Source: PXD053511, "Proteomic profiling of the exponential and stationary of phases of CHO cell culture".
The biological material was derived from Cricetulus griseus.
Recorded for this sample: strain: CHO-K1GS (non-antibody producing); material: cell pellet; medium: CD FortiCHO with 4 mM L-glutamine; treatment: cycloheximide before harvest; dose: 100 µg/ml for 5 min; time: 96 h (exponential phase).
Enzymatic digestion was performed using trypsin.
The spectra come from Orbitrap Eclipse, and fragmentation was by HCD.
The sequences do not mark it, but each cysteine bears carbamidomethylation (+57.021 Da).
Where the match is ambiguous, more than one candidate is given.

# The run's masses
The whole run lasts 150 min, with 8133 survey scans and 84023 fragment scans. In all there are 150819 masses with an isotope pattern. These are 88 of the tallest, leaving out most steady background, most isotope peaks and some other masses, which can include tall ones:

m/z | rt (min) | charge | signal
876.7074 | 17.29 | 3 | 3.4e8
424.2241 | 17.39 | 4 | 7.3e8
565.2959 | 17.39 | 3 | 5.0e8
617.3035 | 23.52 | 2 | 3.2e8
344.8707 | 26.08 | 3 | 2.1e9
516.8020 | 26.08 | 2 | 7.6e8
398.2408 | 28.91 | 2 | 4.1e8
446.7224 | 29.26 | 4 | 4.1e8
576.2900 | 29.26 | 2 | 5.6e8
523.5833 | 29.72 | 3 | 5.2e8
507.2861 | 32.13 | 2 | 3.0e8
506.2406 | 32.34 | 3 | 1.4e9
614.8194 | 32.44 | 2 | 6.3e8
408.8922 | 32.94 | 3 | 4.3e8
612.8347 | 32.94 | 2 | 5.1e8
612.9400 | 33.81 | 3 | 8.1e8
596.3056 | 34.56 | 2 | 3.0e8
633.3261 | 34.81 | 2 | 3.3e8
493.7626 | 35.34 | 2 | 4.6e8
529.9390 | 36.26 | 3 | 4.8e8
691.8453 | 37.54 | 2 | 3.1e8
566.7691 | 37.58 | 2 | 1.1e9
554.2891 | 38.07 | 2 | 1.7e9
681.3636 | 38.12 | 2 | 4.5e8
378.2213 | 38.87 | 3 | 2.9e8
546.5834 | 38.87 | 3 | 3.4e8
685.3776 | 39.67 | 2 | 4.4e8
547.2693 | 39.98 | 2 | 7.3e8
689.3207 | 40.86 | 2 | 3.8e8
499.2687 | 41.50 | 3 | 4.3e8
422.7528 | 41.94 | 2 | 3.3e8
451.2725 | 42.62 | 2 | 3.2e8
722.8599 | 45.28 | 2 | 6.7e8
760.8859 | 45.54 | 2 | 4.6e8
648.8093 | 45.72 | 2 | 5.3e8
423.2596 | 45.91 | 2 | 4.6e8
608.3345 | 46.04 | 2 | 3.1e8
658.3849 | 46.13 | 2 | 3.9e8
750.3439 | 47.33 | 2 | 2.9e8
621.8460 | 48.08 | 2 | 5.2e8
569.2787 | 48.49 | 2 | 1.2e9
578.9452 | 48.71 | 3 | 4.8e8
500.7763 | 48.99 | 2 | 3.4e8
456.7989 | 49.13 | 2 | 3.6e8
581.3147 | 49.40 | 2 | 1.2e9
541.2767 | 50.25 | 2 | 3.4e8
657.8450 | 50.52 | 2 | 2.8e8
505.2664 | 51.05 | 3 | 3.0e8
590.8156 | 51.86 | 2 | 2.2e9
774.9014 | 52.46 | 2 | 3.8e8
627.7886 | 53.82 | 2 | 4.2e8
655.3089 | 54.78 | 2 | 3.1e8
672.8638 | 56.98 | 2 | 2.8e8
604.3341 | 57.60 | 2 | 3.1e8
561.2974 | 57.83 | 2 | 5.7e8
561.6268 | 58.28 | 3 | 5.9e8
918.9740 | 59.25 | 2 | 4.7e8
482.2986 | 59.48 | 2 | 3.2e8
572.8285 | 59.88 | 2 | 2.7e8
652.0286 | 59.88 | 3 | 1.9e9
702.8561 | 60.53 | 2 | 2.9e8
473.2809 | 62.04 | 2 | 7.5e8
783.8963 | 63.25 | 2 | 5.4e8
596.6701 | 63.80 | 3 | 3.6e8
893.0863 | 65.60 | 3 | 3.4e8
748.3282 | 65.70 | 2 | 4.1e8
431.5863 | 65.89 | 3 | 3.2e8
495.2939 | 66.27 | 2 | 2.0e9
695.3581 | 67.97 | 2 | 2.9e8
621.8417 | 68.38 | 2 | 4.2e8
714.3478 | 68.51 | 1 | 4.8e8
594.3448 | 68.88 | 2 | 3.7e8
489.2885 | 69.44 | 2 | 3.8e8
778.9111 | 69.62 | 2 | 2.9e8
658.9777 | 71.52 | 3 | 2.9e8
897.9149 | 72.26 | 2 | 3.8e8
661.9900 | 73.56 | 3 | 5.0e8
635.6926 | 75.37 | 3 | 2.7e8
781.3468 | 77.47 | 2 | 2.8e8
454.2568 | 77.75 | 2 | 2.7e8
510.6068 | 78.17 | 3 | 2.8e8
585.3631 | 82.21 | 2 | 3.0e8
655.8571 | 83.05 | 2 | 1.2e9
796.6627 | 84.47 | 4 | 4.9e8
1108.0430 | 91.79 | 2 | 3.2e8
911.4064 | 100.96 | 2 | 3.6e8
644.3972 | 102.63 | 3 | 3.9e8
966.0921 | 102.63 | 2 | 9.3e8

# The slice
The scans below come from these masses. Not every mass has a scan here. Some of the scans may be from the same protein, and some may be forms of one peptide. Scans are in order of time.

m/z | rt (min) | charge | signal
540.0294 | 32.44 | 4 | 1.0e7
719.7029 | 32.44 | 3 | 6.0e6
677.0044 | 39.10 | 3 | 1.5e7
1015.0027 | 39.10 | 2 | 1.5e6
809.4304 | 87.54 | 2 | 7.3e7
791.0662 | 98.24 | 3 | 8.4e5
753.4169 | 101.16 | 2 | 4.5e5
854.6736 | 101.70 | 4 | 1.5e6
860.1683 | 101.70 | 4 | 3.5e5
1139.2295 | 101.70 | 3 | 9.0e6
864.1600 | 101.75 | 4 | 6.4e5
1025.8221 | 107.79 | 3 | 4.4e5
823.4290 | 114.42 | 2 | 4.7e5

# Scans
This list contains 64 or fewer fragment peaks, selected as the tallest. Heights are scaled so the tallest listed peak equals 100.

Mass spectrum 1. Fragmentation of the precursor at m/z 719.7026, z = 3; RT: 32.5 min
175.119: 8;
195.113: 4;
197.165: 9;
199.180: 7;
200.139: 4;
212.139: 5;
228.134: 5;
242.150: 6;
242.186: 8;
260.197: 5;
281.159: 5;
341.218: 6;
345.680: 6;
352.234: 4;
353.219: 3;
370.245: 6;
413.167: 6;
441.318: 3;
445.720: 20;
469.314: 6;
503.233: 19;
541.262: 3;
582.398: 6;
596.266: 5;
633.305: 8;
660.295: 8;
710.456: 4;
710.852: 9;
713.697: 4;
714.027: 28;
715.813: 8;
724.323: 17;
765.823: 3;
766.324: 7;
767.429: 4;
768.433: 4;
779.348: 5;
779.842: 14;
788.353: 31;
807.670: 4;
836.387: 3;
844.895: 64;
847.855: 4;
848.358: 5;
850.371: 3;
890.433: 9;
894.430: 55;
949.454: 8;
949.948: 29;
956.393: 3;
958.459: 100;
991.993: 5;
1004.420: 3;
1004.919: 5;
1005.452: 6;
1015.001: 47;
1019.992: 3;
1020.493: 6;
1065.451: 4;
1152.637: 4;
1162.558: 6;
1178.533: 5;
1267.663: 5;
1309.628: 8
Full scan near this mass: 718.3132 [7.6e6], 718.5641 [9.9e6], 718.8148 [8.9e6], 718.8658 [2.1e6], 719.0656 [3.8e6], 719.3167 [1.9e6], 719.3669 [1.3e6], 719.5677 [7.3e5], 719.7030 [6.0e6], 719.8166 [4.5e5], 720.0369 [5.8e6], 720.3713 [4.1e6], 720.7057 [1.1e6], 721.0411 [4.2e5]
Fragment assignments: y1 +R (175.12), y4^2 +RTE (281.16), y5^2 +E (345.68), y7 +AE (890.43), y7^2 (445.72), y8 +D (1005.45), y8^2 (503.23), y10^2 +AD (596.27), y11^2 +Q (660.30), y12^2 +Q (724.32), y13^2 +Q (788.35), y14^2 +L (844.90), y15^2 +V (894.43), y16^2 +Q (958.46), y17^2 +I (1015.00), b2 +KI (242.19), b3 +Q (370.25), b4 +V (469.31), b5 +L (582.40), b6 +Q (710.46), b10 (1152.64), b11 +D (1267.66), b17^2 (991.99), y12-NH3^2 (715.81), y13-H2O^2 (779.35), y13-NH3^2 (779.84), y14-NH3^2 (836.39), y16-H2O^2 (949.45), y16-NH3^2 (949.95), b3-H2O (352.23), b3-NH3 (353.22), a4 (441.32), precursor-H2O^3 (713.70), precursor-NH3^3 (714.03), internal QV-CO (200.14), internal QV (228.13), internal IQ (242.15), internal IQV (341.22)
Proposed peptide: KIQVLQQQADDAEERTER 99%

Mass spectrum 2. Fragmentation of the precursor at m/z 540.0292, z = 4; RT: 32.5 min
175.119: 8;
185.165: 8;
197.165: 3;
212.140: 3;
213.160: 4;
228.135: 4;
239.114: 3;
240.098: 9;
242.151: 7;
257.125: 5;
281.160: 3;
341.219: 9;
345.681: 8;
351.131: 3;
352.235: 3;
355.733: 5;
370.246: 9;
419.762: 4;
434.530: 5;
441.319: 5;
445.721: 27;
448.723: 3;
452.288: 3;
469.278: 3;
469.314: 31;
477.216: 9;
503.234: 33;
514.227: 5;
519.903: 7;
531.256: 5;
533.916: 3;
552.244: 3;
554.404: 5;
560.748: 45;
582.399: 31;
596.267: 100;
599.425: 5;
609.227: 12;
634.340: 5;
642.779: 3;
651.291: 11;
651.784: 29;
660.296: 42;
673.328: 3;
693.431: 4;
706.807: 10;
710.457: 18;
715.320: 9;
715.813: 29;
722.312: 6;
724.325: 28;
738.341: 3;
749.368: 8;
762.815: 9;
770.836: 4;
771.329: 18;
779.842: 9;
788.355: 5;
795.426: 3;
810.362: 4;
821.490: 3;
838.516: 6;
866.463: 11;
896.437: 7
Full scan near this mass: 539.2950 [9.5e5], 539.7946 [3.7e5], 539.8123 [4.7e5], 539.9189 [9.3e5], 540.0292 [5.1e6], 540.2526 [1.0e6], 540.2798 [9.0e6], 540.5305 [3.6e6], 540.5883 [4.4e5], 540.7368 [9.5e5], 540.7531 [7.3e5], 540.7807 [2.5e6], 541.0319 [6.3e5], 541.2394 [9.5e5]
The same neutral mass as scan 1, in a different charge state and at about the same time. Shared peaks include that scan's y4^2, y5^2, y7^2, y8^2, y10^2, y11^2, y12^2 and y13^2.
Fragment assignments: y1 +R (175.12), y4^2 +RTE (281.16), y5^2 +E (345.68), y7^2 +AE (445.72), y8^2 +D (503.23), y9^2 +D (560.75), y10^2 +A (596.27), y11^2 +Q (660.30), y12^2 +Q (724.33), y13^2 +Q (788.36), b3 +KIQ (370.25), b4 +V (469.31), b5 +L (582.40), b6 +Q (710.46), b6^2 (355.73), b7 +Q (838.52), b7^2 (419.76), b11^2 (634.34), y5-NH3 (673.33), y11-H2O^2 (651.29), y11-NH3^2 (651.78), y12-H2O^2 (715.32), y12-NH3^2 (715.81), y13-NH3^2 (779.84), b3-H2O (352.24), b4-NH3 (452.29), b6-NH3 (693.43), b7-NH3 (821.49), a4 (441.32), a5 (554.40), internal VL-CO (185.17), internal VL (213.16), internal QV (228.14), internal IQ (242.15), internal QQ (257.13), internal IQV (341.22), internal QVLQ (469.28)
Proposed peptide: KIQVLQQQADDAEERTER 99%

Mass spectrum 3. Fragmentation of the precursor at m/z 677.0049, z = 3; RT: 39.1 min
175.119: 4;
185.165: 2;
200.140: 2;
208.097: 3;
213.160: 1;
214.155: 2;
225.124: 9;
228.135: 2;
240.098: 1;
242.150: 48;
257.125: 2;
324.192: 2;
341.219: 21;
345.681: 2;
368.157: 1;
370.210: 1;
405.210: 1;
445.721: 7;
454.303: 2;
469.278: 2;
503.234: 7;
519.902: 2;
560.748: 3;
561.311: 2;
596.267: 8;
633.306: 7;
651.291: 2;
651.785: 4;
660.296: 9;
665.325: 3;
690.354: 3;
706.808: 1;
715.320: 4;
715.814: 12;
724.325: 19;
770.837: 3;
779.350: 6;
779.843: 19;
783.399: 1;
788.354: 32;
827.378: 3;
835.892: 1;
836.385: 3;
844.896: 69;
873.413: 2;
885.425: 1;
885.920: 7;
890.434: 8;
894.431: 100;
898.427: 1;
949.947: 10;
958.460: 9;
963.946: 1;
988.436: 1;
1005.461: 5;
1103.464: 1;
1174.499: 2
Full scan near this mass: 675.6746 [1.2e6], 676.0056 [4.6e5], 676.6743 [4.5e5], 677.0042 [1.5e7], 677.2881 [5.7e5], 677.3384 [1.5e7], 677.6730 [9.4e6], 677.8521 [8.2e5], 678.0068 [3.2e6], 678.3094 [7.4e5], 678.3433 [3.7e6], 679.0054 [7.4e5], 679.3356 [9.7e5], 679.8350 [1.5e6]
Compared with scan 1, the neutral mass is about 128.09 Da lighter. Shared peaks include that scan's y8^2, y10^2, y11^2, y12^2, y13^2, y14^2, y15^2 and y16^2. Moved by the same mass: that scan's b3 to 242.15 (b2 here), b4 to 341.22 (b3 here), b5 to 454.30 (b4 here).
Fragment assignments: y1 +R (175.12), y3 +TE (405.21), y4 +R (561.31), y5 +E (690.35), y5^2 (345.68), y7 +AE (890.43), y7^2 (445.72), y8 +D (1005.46), y8^2 (503.23), y9^2 +D (560.75), y10^2 +A (596.27), y11^2 +Q (660.30), y12^2 +Q (724.33), y13^2 +Q (788.35), y14^2 +L (844.90), y15^2 +V (894.43), y16^2 +Q (958.46), b2 +IQ (242.15), b3 +V (341.22), b4 +L (454.30), y7-NH3 (873.41), y8-NH3 (988.44), y9-NH3 (1103.46), y10-NH3 (1174.50), y11-H2O^2 (651.29), y11-NH3^2 (651.79), y12-H2O^2 (715.32), y12-NH3^2 (715.81), y13-H2O^2 (779.35), y13-NH3^2 (779.84), y14-H2O^2 (835.89), y14-NH3^2 (836.39), y15-H2O^2 (885.43), y15-NH3^2 (885.92), y16-NH3^2 (949.95), b2-NH3 (225.12), b3-NH3 (324.19), a2 (214.16), internal VL-CO (185.17), internal QV-CO (200.14), internal VL (213.16), internal QV (228.14), internal QQ (257.13), internal LQQ (370.21), internal QVLQ (469.28)
Proposed peptide: IQVLQQQADDAEERTER 99%

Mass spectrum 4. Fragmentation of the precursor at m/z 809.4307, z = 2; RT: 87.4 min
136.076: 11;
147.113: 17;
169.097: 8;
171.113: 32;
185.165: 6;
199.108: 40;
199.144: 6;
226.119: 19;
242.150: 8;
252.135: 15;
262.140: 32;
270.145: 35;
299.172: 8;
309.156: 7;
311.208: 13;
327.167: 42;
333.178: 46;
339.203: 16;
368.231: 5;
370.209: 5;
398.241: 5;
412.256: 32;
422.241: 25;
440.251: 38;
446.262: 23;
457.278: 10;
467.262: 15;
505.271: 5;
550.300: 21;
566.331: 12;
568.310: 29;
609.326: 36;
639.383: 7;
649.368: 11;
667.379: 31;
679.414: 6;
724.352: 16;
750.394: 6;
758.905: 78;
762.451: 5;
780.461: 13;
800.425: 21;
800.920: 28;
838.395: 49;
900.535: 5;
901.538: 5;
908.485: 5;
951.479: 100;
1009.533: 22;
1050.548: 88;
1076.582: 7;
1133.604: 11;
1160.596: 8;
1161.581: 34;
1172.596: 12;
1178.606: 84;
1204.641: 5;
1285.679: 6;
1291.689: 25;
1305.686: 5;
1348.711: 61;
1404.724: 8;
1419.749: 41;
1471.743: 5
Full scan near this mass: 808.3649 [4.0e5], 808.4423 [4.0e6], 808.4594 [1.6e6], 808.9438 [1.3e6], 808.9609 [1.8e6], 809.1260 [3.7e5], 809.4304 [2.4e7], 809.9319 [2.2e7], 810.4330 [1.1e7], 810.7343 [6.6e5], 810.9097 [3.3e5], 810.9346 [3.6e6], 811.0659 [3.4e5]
Fragment assignments: y1 +K (147.11), y2 +D (262.14), y3 +A (333.18), y4 +L (446.26), y5 +Y (609.33), y6 +D (724.35), y7 +N (838.40), y8 +L (951.48), y9 +V (1050.55), y10 +Q (1178.61), y11 +L (1291.69), y12 +G (1348.71), y13 +A (1419.75), y14^2 +P (758.91), b2 +TP (199.11), b3 +A (270.15), b4 +G (327.17), b5 +L (440.25), b6 +Q (568.31), b7 +V (667.38), b8 +L (780.46), b10 +ND (1009.53), b11 +Y (1172.60), b12 +L (1285.68), b14 +AD (1471.74), y10-H2O (1160.60), y10-NH3 (1161.58), y14-NH3^2 (750.39), b3-H2O (252.14), b4-H2O (309.16), b5-H2O (422.24), b6-H2O (550.30), b7-H2O (649.37), b8-H2O (762.45), a2 (171.11), a3 (242.15), a4 (299.17), a5 (412.26), a7 (639.38), precursor-H2O^2 (800.43), precursor-NH3^2 (800.92), internal PA (169.10), internal PAG (226.12), internal PAGL (339.20), internal AGLQ (370.21), internal GLQV (398.24), internal PAGLQ (467.26), internal PAGLQV (566.33), imm. Y (136.08)
Proposed peptide: TPAGLQVLNDYLADK 99%

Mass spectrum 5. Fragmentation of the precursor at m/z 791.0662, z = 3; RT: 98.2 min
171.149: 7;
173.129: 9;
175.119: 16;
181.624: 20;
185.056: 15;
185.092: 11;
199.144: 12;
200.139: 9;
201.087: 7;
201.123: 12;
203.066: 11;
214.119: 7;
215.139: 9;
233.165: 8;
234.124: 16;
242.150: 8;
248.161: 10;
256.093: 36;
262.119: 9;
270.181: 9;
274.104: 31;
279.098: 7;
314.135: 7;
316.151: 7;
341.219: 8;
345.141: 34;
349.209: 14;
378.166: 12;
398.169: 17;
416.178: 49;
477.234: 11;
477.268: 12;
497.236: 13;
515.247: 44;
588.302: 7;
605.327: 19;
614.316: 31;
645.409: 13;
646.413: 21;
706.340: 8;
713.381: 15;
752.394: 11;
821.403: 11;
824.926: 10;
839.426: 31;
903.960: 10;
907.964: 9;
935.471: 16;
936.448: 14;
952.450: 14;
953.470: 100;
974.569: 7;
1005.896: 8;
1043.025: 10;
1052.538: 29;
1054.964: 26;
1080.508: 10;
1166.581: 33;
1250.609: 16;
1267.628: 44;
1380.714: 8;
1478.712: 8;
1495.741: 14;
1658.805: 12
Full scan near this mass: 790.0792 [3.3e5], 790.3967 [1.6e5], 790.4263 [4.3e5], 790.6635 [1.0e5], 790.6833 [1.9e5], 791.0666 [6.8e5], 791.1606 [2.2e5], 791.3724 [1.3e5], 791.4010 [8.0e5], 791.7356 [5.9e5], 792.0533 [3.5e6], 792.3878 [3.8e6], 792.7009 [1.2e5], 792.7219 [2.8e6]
Fragment assignments: y2 +TK (248.16), y3 +T (349.21), y4 +Q (477.27), y5 +Q (605.33), y6 +F (752.39), y7 +S (839.43), y8 +N (953.47), y8^2 (477.23), y9 +V (1052.54), y10 +N (1166.58), y11 +T (1267.63), y12 +I (1380.71), y13 +D (1495.74), y14 +Y (1658.81), b2 +DS (203.07), b3 +A (274.10), b4 +A (345.14), b5 +A (416.18), b6 +V (515.25), b7 +V (614.32), b8 +V (713.38), y5-NH3 (588.30), y8-NH3 (936.45), y11-NH3 (1250.61), y13-NH3 (1478.71), b2-H2O (185.06), b3-H2O (256.09), b5-H2O (398.17), b6-H2O (497.24), internal VV-CO (171.15), internal VV (199.14), internal NV (214.12), internal IT (215.14), internal AAV (242.15), internal AVV (270.18), internal YD (279.10), internal AAVV (341.22), internal VYD (378.17)
Proposed peptide: DSAAAVVVYDITNVNSFQQTTK 99%
Looks chimeric with: SLDWQMDMDLLSK (2+, m/z 791.37): b2 (201.12), b3 (316.15), y7 (821.40), y8 (952.45), y9 (1080.51)

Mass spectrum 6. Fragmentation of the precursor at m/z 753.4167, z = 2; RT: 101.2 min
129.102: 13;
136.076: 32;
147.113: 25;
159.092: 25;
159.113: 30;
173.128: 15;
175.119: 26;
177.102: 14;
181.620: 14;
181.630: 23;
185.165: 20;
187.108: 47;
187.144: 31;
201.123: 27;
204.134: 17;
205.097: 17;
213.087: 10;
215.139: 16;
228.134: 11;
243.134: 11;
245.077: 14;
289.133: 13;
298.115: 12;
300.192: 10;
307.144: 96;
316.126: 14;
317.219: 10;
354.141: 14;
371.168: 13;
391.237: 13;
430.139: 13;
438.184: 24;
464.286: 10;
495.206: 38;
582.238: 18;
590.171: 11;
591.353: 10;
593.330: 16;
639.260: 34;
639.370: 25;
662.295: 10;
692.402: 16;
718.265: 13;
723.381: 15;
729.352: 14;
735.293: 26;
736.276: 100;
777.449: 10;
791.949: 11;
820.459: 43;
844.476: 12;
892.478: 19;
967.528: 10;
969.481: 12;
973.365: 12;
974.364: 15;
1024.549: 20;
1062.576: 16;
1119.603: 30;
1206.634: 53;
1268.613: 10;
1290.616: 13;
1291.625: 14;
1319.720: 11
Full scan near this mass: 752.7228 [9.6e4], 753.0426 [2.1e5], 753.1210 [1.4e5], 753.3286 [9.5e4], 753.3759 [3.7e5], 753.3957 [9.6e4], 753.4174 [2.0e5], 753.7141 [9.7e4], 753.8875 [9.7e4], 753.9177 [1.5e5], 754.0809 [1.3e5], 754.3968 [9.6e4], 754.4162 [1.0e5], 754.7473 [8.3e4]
Fragment assignments: y1 +K (147.11), y2 +G (204.13), y3 +I (317.22), y4 +F (464.29), y5 +E (593.33), y7 +AL (777.45), y8 +D (892.48), y10 +GL (1062.58), y11 +G (1119.60), y12 +S (1206.63), y13 +L (1319.72), b2 +SV (187.11), b3 +L (300.19), y1-H2O (129.10), a2 (159.11), internal GGL (228.13)
Proposed peptide: SVLSGGLDALEFIGK 85%; else SVISGGLDALEFIGK 10%
I/L variants: identical fragment masses.

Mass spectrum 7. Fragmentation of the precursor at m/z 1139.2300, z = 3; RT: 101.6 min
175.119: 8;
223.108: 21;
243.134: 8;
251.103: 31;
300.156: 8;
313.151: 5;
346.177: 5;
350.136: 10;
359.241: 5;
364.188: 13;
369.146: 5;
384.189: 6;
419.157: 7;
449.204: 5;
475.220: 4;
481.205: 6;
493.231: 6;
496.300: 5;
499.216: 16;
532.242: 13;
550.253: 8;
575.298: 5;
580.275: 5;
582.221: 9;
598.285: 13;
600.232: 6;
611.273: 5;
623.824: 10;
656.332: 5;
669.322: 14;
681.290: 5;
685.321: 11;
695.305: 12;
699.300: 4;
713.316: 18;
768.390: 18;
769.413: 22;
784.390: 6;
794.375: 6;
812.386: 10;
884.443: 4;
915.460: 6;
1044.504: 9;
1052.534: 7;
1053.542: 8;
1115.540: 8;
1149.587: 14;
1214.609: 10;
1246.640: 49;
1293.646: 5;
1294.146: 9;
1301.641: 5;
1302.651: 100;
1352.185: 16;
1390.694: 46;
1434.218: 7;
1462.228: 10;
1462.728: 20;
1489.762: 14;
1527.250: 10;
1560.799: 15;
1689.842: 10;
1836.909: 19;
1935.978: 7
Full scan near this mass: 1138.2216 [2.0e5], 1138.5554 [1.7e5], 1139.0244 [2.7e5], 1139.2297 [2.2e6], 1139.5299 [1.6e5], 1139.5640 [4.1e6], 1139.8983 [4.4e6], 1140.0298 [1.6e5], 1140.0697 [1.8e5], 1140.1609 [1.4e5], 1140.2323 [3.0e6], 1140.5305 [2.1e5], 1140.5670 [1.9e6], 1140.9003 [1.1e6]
Fragment assignments: y1 +R (175.12), y3 +AL (359.24), y4 +H (496.30), y5 +C (656.33), y6 +L (769.41), y7 +D (884.44), y9 +PA (1052.53), y10 +P (1149.59), y10^2 (575.30), y11 +P (1246.64), y11^2 (623.82), y13 +SG (1390.69), y14 +V (1489.76), y15 +A (1560.80), y16 +E (1689.84), y17 +F (1836.91), y18 +V (1935.98), y20^2 +VA (1053.54), y25^2 (1302.65), y26^2 +V (1352.19), y28^2 +GY (1462.23), b2 +SY (251.10), b3 +I (364.19), b4 +E (493.23), b5 +G (550.25), b6 +Y (713.32), b7 +V (812.39), y25-H2O^2 (1293.65), y25-NH3^2 (1294.15), b3-H2O (346.18), b4-H2O (475.22), b5-H2O (532.24), b6-H2O (695.31), b7-H2O (794.38), a2 (223.11), a6 (685.32), a7 (784.39), internal IE (243.13), internal IEG (300.16), internal PSQ (313.15), internal EGY (350.14), internal PSQA (384.19), internal EGYV (449.20), internal PSQAD (499.22), internal PSQADV (598.29), y28^2+i (1462.73)
Proposed peptide: SYIEGYVPSQADVAVFEAVSGPPPADLCHALR 99%

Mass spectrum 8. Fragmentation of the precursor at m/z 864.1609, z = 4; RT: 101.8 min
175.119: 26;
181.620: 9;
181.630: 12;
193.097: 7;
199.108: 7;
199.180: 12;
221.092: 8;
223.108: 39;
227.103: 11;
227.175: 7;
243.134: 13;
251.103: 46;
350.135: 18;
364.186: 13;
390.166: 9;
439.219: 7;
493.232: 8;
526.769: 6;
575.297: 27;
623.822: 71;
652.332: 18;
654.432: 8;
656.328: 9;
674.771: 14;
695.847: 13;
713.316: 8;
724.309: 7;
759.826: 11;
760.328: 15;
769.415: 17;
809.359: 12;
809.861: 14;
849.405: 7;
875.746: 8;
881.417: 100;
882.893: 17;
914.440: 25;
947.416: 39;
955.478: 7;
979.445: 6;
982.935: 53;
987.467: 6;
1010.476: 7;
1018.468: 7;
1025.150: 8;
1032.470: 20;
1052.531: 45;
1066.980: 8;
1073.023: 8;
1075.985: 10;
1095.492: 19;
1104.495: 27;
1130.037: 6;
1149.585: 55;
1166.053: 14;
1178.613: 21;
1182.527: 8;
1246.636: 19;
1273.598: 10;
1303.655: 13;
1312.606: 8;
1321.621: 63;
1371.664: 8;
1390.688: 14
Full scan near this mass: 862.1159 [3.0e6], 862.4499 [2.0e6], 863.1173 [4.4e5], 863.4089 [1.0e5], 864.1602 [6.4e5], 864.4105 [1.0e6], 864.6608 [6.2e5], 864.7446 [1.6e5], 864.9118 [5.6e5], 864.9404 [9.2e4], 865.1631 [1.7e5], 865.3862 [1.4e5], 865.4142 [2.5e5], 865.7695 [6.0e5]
Fragment assignments: y1 +R (175.12), y5 (656.33), y6 +L (769.42), y8 +AD (955.48), y9 +P (1052.53), y9^2 (526.77), y10 +P (1149.59), y10^2 (575.30), y11 +P (1246.64), y11^2 (623.82), y12 +G (1303.66), y12^2 (652.33), y13 +S (1390.69), y13^2 (695.85), y21^2 (1130.04), y25^2 (1321.62), y25^3 (881.42), y26^3 +V (914.44), b2 +SY (251.10), b3 +I (364.19), b4 +E (493.23), b6 +GY (713.32), y25-H2O^2 (1312.61), a2 (223.11), internal GY-CO (193.10), internal GY (221.09), internal IE (243.13), internal EGY (350.14)
Proposed peptide: SYIEGYVPSQADVAVFEAVSGPPPADLCHALR with a calcium ion in place of two protons (+37.947 Da) (unlocalised) 40%

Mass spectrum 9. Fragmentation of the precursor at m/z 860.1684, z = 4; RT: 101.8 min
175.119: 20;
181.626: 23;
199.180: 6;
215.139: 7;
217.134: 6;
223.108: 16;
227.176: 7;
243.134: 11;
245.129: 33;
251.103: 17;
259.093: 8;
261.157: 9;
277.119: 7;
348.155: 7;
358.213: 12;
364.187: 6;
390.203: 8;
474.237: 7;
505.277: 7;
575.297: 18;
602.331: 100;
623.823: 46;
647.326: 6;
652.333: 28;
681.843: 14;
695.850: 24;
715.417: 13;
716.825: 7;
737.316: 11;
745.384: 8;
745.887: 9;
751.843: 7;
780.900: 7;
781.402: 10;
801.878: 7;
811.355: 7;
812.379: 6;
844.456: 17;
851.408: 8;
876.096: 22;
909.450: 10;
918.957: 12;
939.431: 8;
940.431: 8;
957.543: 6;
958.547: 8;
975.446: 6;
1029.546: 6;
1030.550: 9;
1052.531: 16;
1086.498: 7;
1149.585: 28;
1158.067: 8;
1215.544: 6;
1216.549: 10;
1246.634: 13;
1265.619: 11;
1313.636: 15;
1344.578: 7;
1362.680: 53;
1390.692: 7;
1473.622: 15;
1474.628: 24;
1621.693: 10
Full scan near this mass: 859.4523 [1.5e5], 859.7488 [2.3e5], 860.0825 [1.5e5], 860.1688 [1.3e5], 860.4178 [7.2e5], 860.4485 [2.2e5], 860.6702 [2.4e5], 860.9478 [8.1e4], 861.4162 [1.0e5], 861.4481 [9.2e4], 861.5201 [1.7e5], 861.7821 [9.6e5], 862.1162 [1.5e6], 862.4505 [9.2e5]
Fragment assignments: y1 +R (175.12), y9 (1052.53), y10 +P (1149.59), y10^2 (575.30), y11 +P (1246.63), y11^2 (623.82), y12^2 +G (652.33), y13 +S (1390.69), y13^2 (695.85), y14^2 +V (745.38), y15^2 +A (780.90), y17^2 +FE (918.96), y25^2 (1313.64), y25^3 (876.10), b2 +SY (251.10), b3 +I (364.19), b7 (812.38), a2 (223.11), internal FEA (348.16), y14^2+i (745.89), y15^2+i (781.40)
Proposed peptide: SYIEGYVPSQADVAVFEAVSGPPPADLCHALR with a sodium ion in place of a proton (+21.982 Da) (unlocalised) 40%

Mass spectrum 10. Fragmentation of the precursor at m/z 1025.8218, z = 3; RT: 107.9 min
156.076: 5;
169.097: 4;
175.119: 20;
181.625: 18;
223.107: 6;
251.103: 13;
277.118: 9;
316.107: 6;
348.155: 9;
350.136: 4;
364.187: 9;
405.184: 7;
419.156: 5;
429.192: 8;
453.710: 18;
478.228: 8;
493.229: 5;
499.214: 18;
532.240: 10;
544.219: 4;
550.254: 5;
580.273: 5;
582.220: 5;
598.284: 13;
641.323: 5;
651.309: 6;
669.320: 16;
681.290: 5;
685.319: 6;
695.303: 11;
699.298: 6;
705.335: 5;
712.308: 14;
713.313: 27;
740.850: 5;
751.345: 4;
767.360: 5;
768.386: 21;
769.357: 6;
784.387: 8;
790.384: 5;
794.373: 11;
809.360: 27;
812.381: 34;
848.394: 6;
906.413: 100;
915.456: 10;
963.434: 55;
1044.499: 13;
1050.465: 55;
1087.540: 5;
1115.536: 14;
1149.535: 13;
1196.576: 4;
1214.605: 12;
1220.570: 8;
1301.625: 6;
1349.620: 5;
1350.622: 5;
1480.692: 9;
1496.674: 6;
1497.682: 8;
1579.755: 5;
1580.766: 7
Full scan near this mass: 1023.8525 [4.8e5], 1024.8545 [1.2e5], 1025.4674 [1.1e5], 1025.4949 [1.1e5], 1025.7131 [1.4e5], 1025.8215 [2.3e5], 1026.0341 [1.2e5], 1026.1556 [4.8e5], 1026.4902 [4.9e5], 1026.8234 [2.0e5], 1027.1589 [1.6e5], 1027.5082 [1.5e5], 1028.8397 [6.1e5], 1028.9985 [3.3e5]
Compared with scan 7, this peptide measures about 340.22 Da lighter. The peaks in common include scan 7's b2, b3, b4, b5, b6 and b7. Shifted by that mass: that scan's y4 to 156.08 (y1 here), y5 to 316.11 (y2 here), y6 to 429.19 (y3 here), y7 to 544.22 (y4 here), y9 to 712.31 (y6 here).
Fragment assignments: y1 +H (156.08), y2 +C (316.11), y3 +L (429.19), y4 +D (544.22), y6 +PA (712.31), y7 +P (809.36), y7^2 (405.18), y8 +P (906.41), y8^2 (453.71), y9 +G (963.43), y10 +S (1050.47), y11 +V (1149.54), y12 +A (1220.57), y13 +E (1349.62), y14 +F (1496.67), b2 +SY (251.10), b3 +I (364.19), b4 +E (493.23), b5 +G (550.25), b6 +Y (713.31), b7 +V (812.38), b14 (1480.69), b15 +V (1579.76), b5-H2O (532.24), b6-H2O (695.30), b7-H2O (794.37), a2 (223.11), a6 (685.32), a7 (784.39), internal PA (169.10), internal FE (277.12), internal FEA (348.16), internal EGY (350.14), internal PPPAD (478.23), internal PSQAD (499.21), internal PSQADV (598.28), y13+i (1350.62), y14+i (1497.68), b15+i (1580.77)
Proposed peptide: SYIEGYVPSQADVAVFEAVSGPPPADLCH 99%

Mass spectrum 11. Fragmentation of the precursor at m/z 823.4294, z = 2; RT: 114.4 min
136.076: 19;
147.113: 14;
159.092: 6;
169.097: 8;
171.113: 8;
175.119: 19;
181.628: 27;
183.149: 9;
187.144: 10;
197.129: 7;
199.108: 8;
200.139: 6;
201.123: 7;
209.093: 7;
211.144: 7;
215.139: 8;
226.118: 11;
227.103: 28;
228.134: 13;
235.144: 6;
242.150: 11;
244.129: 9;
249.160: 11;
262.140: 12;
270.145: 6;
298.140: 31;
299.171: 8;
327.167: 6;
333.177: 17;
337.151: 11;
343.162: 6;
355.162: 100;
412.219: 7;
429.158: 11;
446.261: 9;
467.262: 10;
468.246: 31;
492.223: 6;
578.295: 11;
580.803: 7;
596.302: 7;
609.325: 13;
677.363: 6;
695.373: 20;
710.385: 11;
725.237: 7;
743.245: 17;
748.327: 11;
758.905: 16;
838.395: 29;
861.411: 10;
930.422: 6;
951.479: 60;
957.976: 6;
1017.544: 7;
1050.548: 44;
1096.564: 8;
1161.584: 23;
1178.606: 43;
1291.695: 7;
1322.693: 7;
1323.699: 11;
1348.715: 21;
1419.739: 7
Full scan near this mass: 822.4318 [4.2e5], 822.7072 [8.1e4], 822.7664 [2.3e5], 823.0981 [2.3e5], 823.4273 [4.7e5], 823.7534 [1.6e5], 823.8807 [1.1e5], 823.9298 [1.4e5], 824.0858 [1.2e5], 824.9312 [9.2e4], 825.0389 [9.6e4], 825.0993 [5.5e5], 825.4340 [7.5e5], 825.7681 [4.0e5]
Against scan 4, this peptide measures about 28.00 Da heavier. Shared peaks include that scan's y7, y8, y9, y10, y11, y12, y13 and y14^2. Shifted by that mass: scan 4's b2 to 227.10, b3 to 298.14, b4 to 355.16, b5 to 468.25, b6 to 596.30.
Fragment assignments: y1 +K (147.11), y2 +D (262.14), y3 +A (333.18), y4 +L (446.26), y5 +Y (609.33), y7 +ND (838.40), y8 +L (951.48), y9 +V (1050.55), y10 +Q (1178.61), y11 +L (1291.70), y12 +G (1348.72), y13 +A (1419.74), y13^2 (710.39), y14^2 +P (758.91), b2 +T(+27.99)P (227.10), b3 +A (298.14), b4 +G (355.16), b5 +L (468.25), b6 +Q (596.30), b7 +V (695.37), y2-H2O (244.13), y10-NH3 (1161.58), y10-H2O^2 (580.80), b2-H2O (209.09), b4-H2O (337.15), b6-H2O (578.30), b7-H2O (677.36), a2 (199.11), a3 (270.15), a4 (327.17), internal PA (169.10), internal GL (171.11), internal QV-CO (200.14), internal PAG (226.12), internal QV (228.13), internal LQ (242.15), internal GLQ (299.17), internal LND (343.16), internal PAGLQ (467.26), imm. Y (136.08)
Proposed peptide: T(+27.99)PAGLQVLNDYLADK 50%; else (+27.99)-TPAGLQVLNDYLADK 40%
Positional isomers that this scan does not fully resolve.

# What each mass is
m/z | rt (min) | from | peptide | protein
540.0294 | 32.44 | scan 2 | KIQVLQQQADDAEERTER | Tropomyosin alpha-3 chain (G3HC01)
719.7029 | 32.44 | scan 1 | KIQVLQQQADDAEERTER | Tropomyosin alpha-3 chain (G3HC01)
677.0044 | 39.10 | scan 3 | IQVLQQQADDAEERTER | Tropomyosin alpha-3 chain (G3HC01)
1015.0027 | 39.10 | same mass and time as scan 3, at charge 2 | IQVLQQQADDAEERTER | Tropomyosin alpha-3 chain (G3HC01)
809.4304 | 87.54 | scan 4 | TPAGLQVLNDYLADK | Eef1b2
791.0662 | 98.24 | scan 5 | DSAAAVVVYDITNVNSFQQTTK | a variant or close relative of Rab6a
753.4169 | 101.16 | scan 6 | SVLSGGLDALEFIGK | Protein Noxp20-like protein (A0A061IKC7)
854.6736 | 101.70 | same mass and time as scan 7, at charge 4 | SYIEGYVPSQADVAVFEAVSGPPPADLCHALR | Eef1b2
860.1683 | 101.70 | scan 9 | SYIEGYVPSQADVAVFEAVSGPPPADLCHALR plus a sodium ion in place of a proton (+21.982 Da), site not determined (only a guess) | Eef1b2, if the peptide is right
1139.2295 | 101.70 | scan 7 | SYIEGYVPSQADVAVFEAVSGPPPADLCHALR | Eef1b2
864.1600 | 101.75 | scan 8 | SYIEGYVPSQADVAVFEAVSGPPPADLCHALR, carrying a calcium ion in place of two protons (+37.947 Da) at an undetermined site (only a guess) | Eef1b2, if the peptide is right
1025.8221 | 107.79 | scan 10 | SYIEGYVPSQADVAVFEAVSGPPPADLCH | Eef1b2
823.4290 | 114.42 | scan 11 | T(+27.99)PAGLQVLNDYLADK (site uncertain) | Eef1b2

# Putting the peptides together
- Scans 1, 2 and 3: 2 peptides of Tropomyosin alpha-3 chain (I79_008041, G3HC01). These scans cover residues 13-30 of its 305 residues.
- Scans 4, 7, 10 and 11: 3 peptides of Elongation factor 1-beta (Eef1b2, A0A3L7IBK4). These scans cover residues 8-54 of its 225 residues. Scans 8 and 9 may belong here too.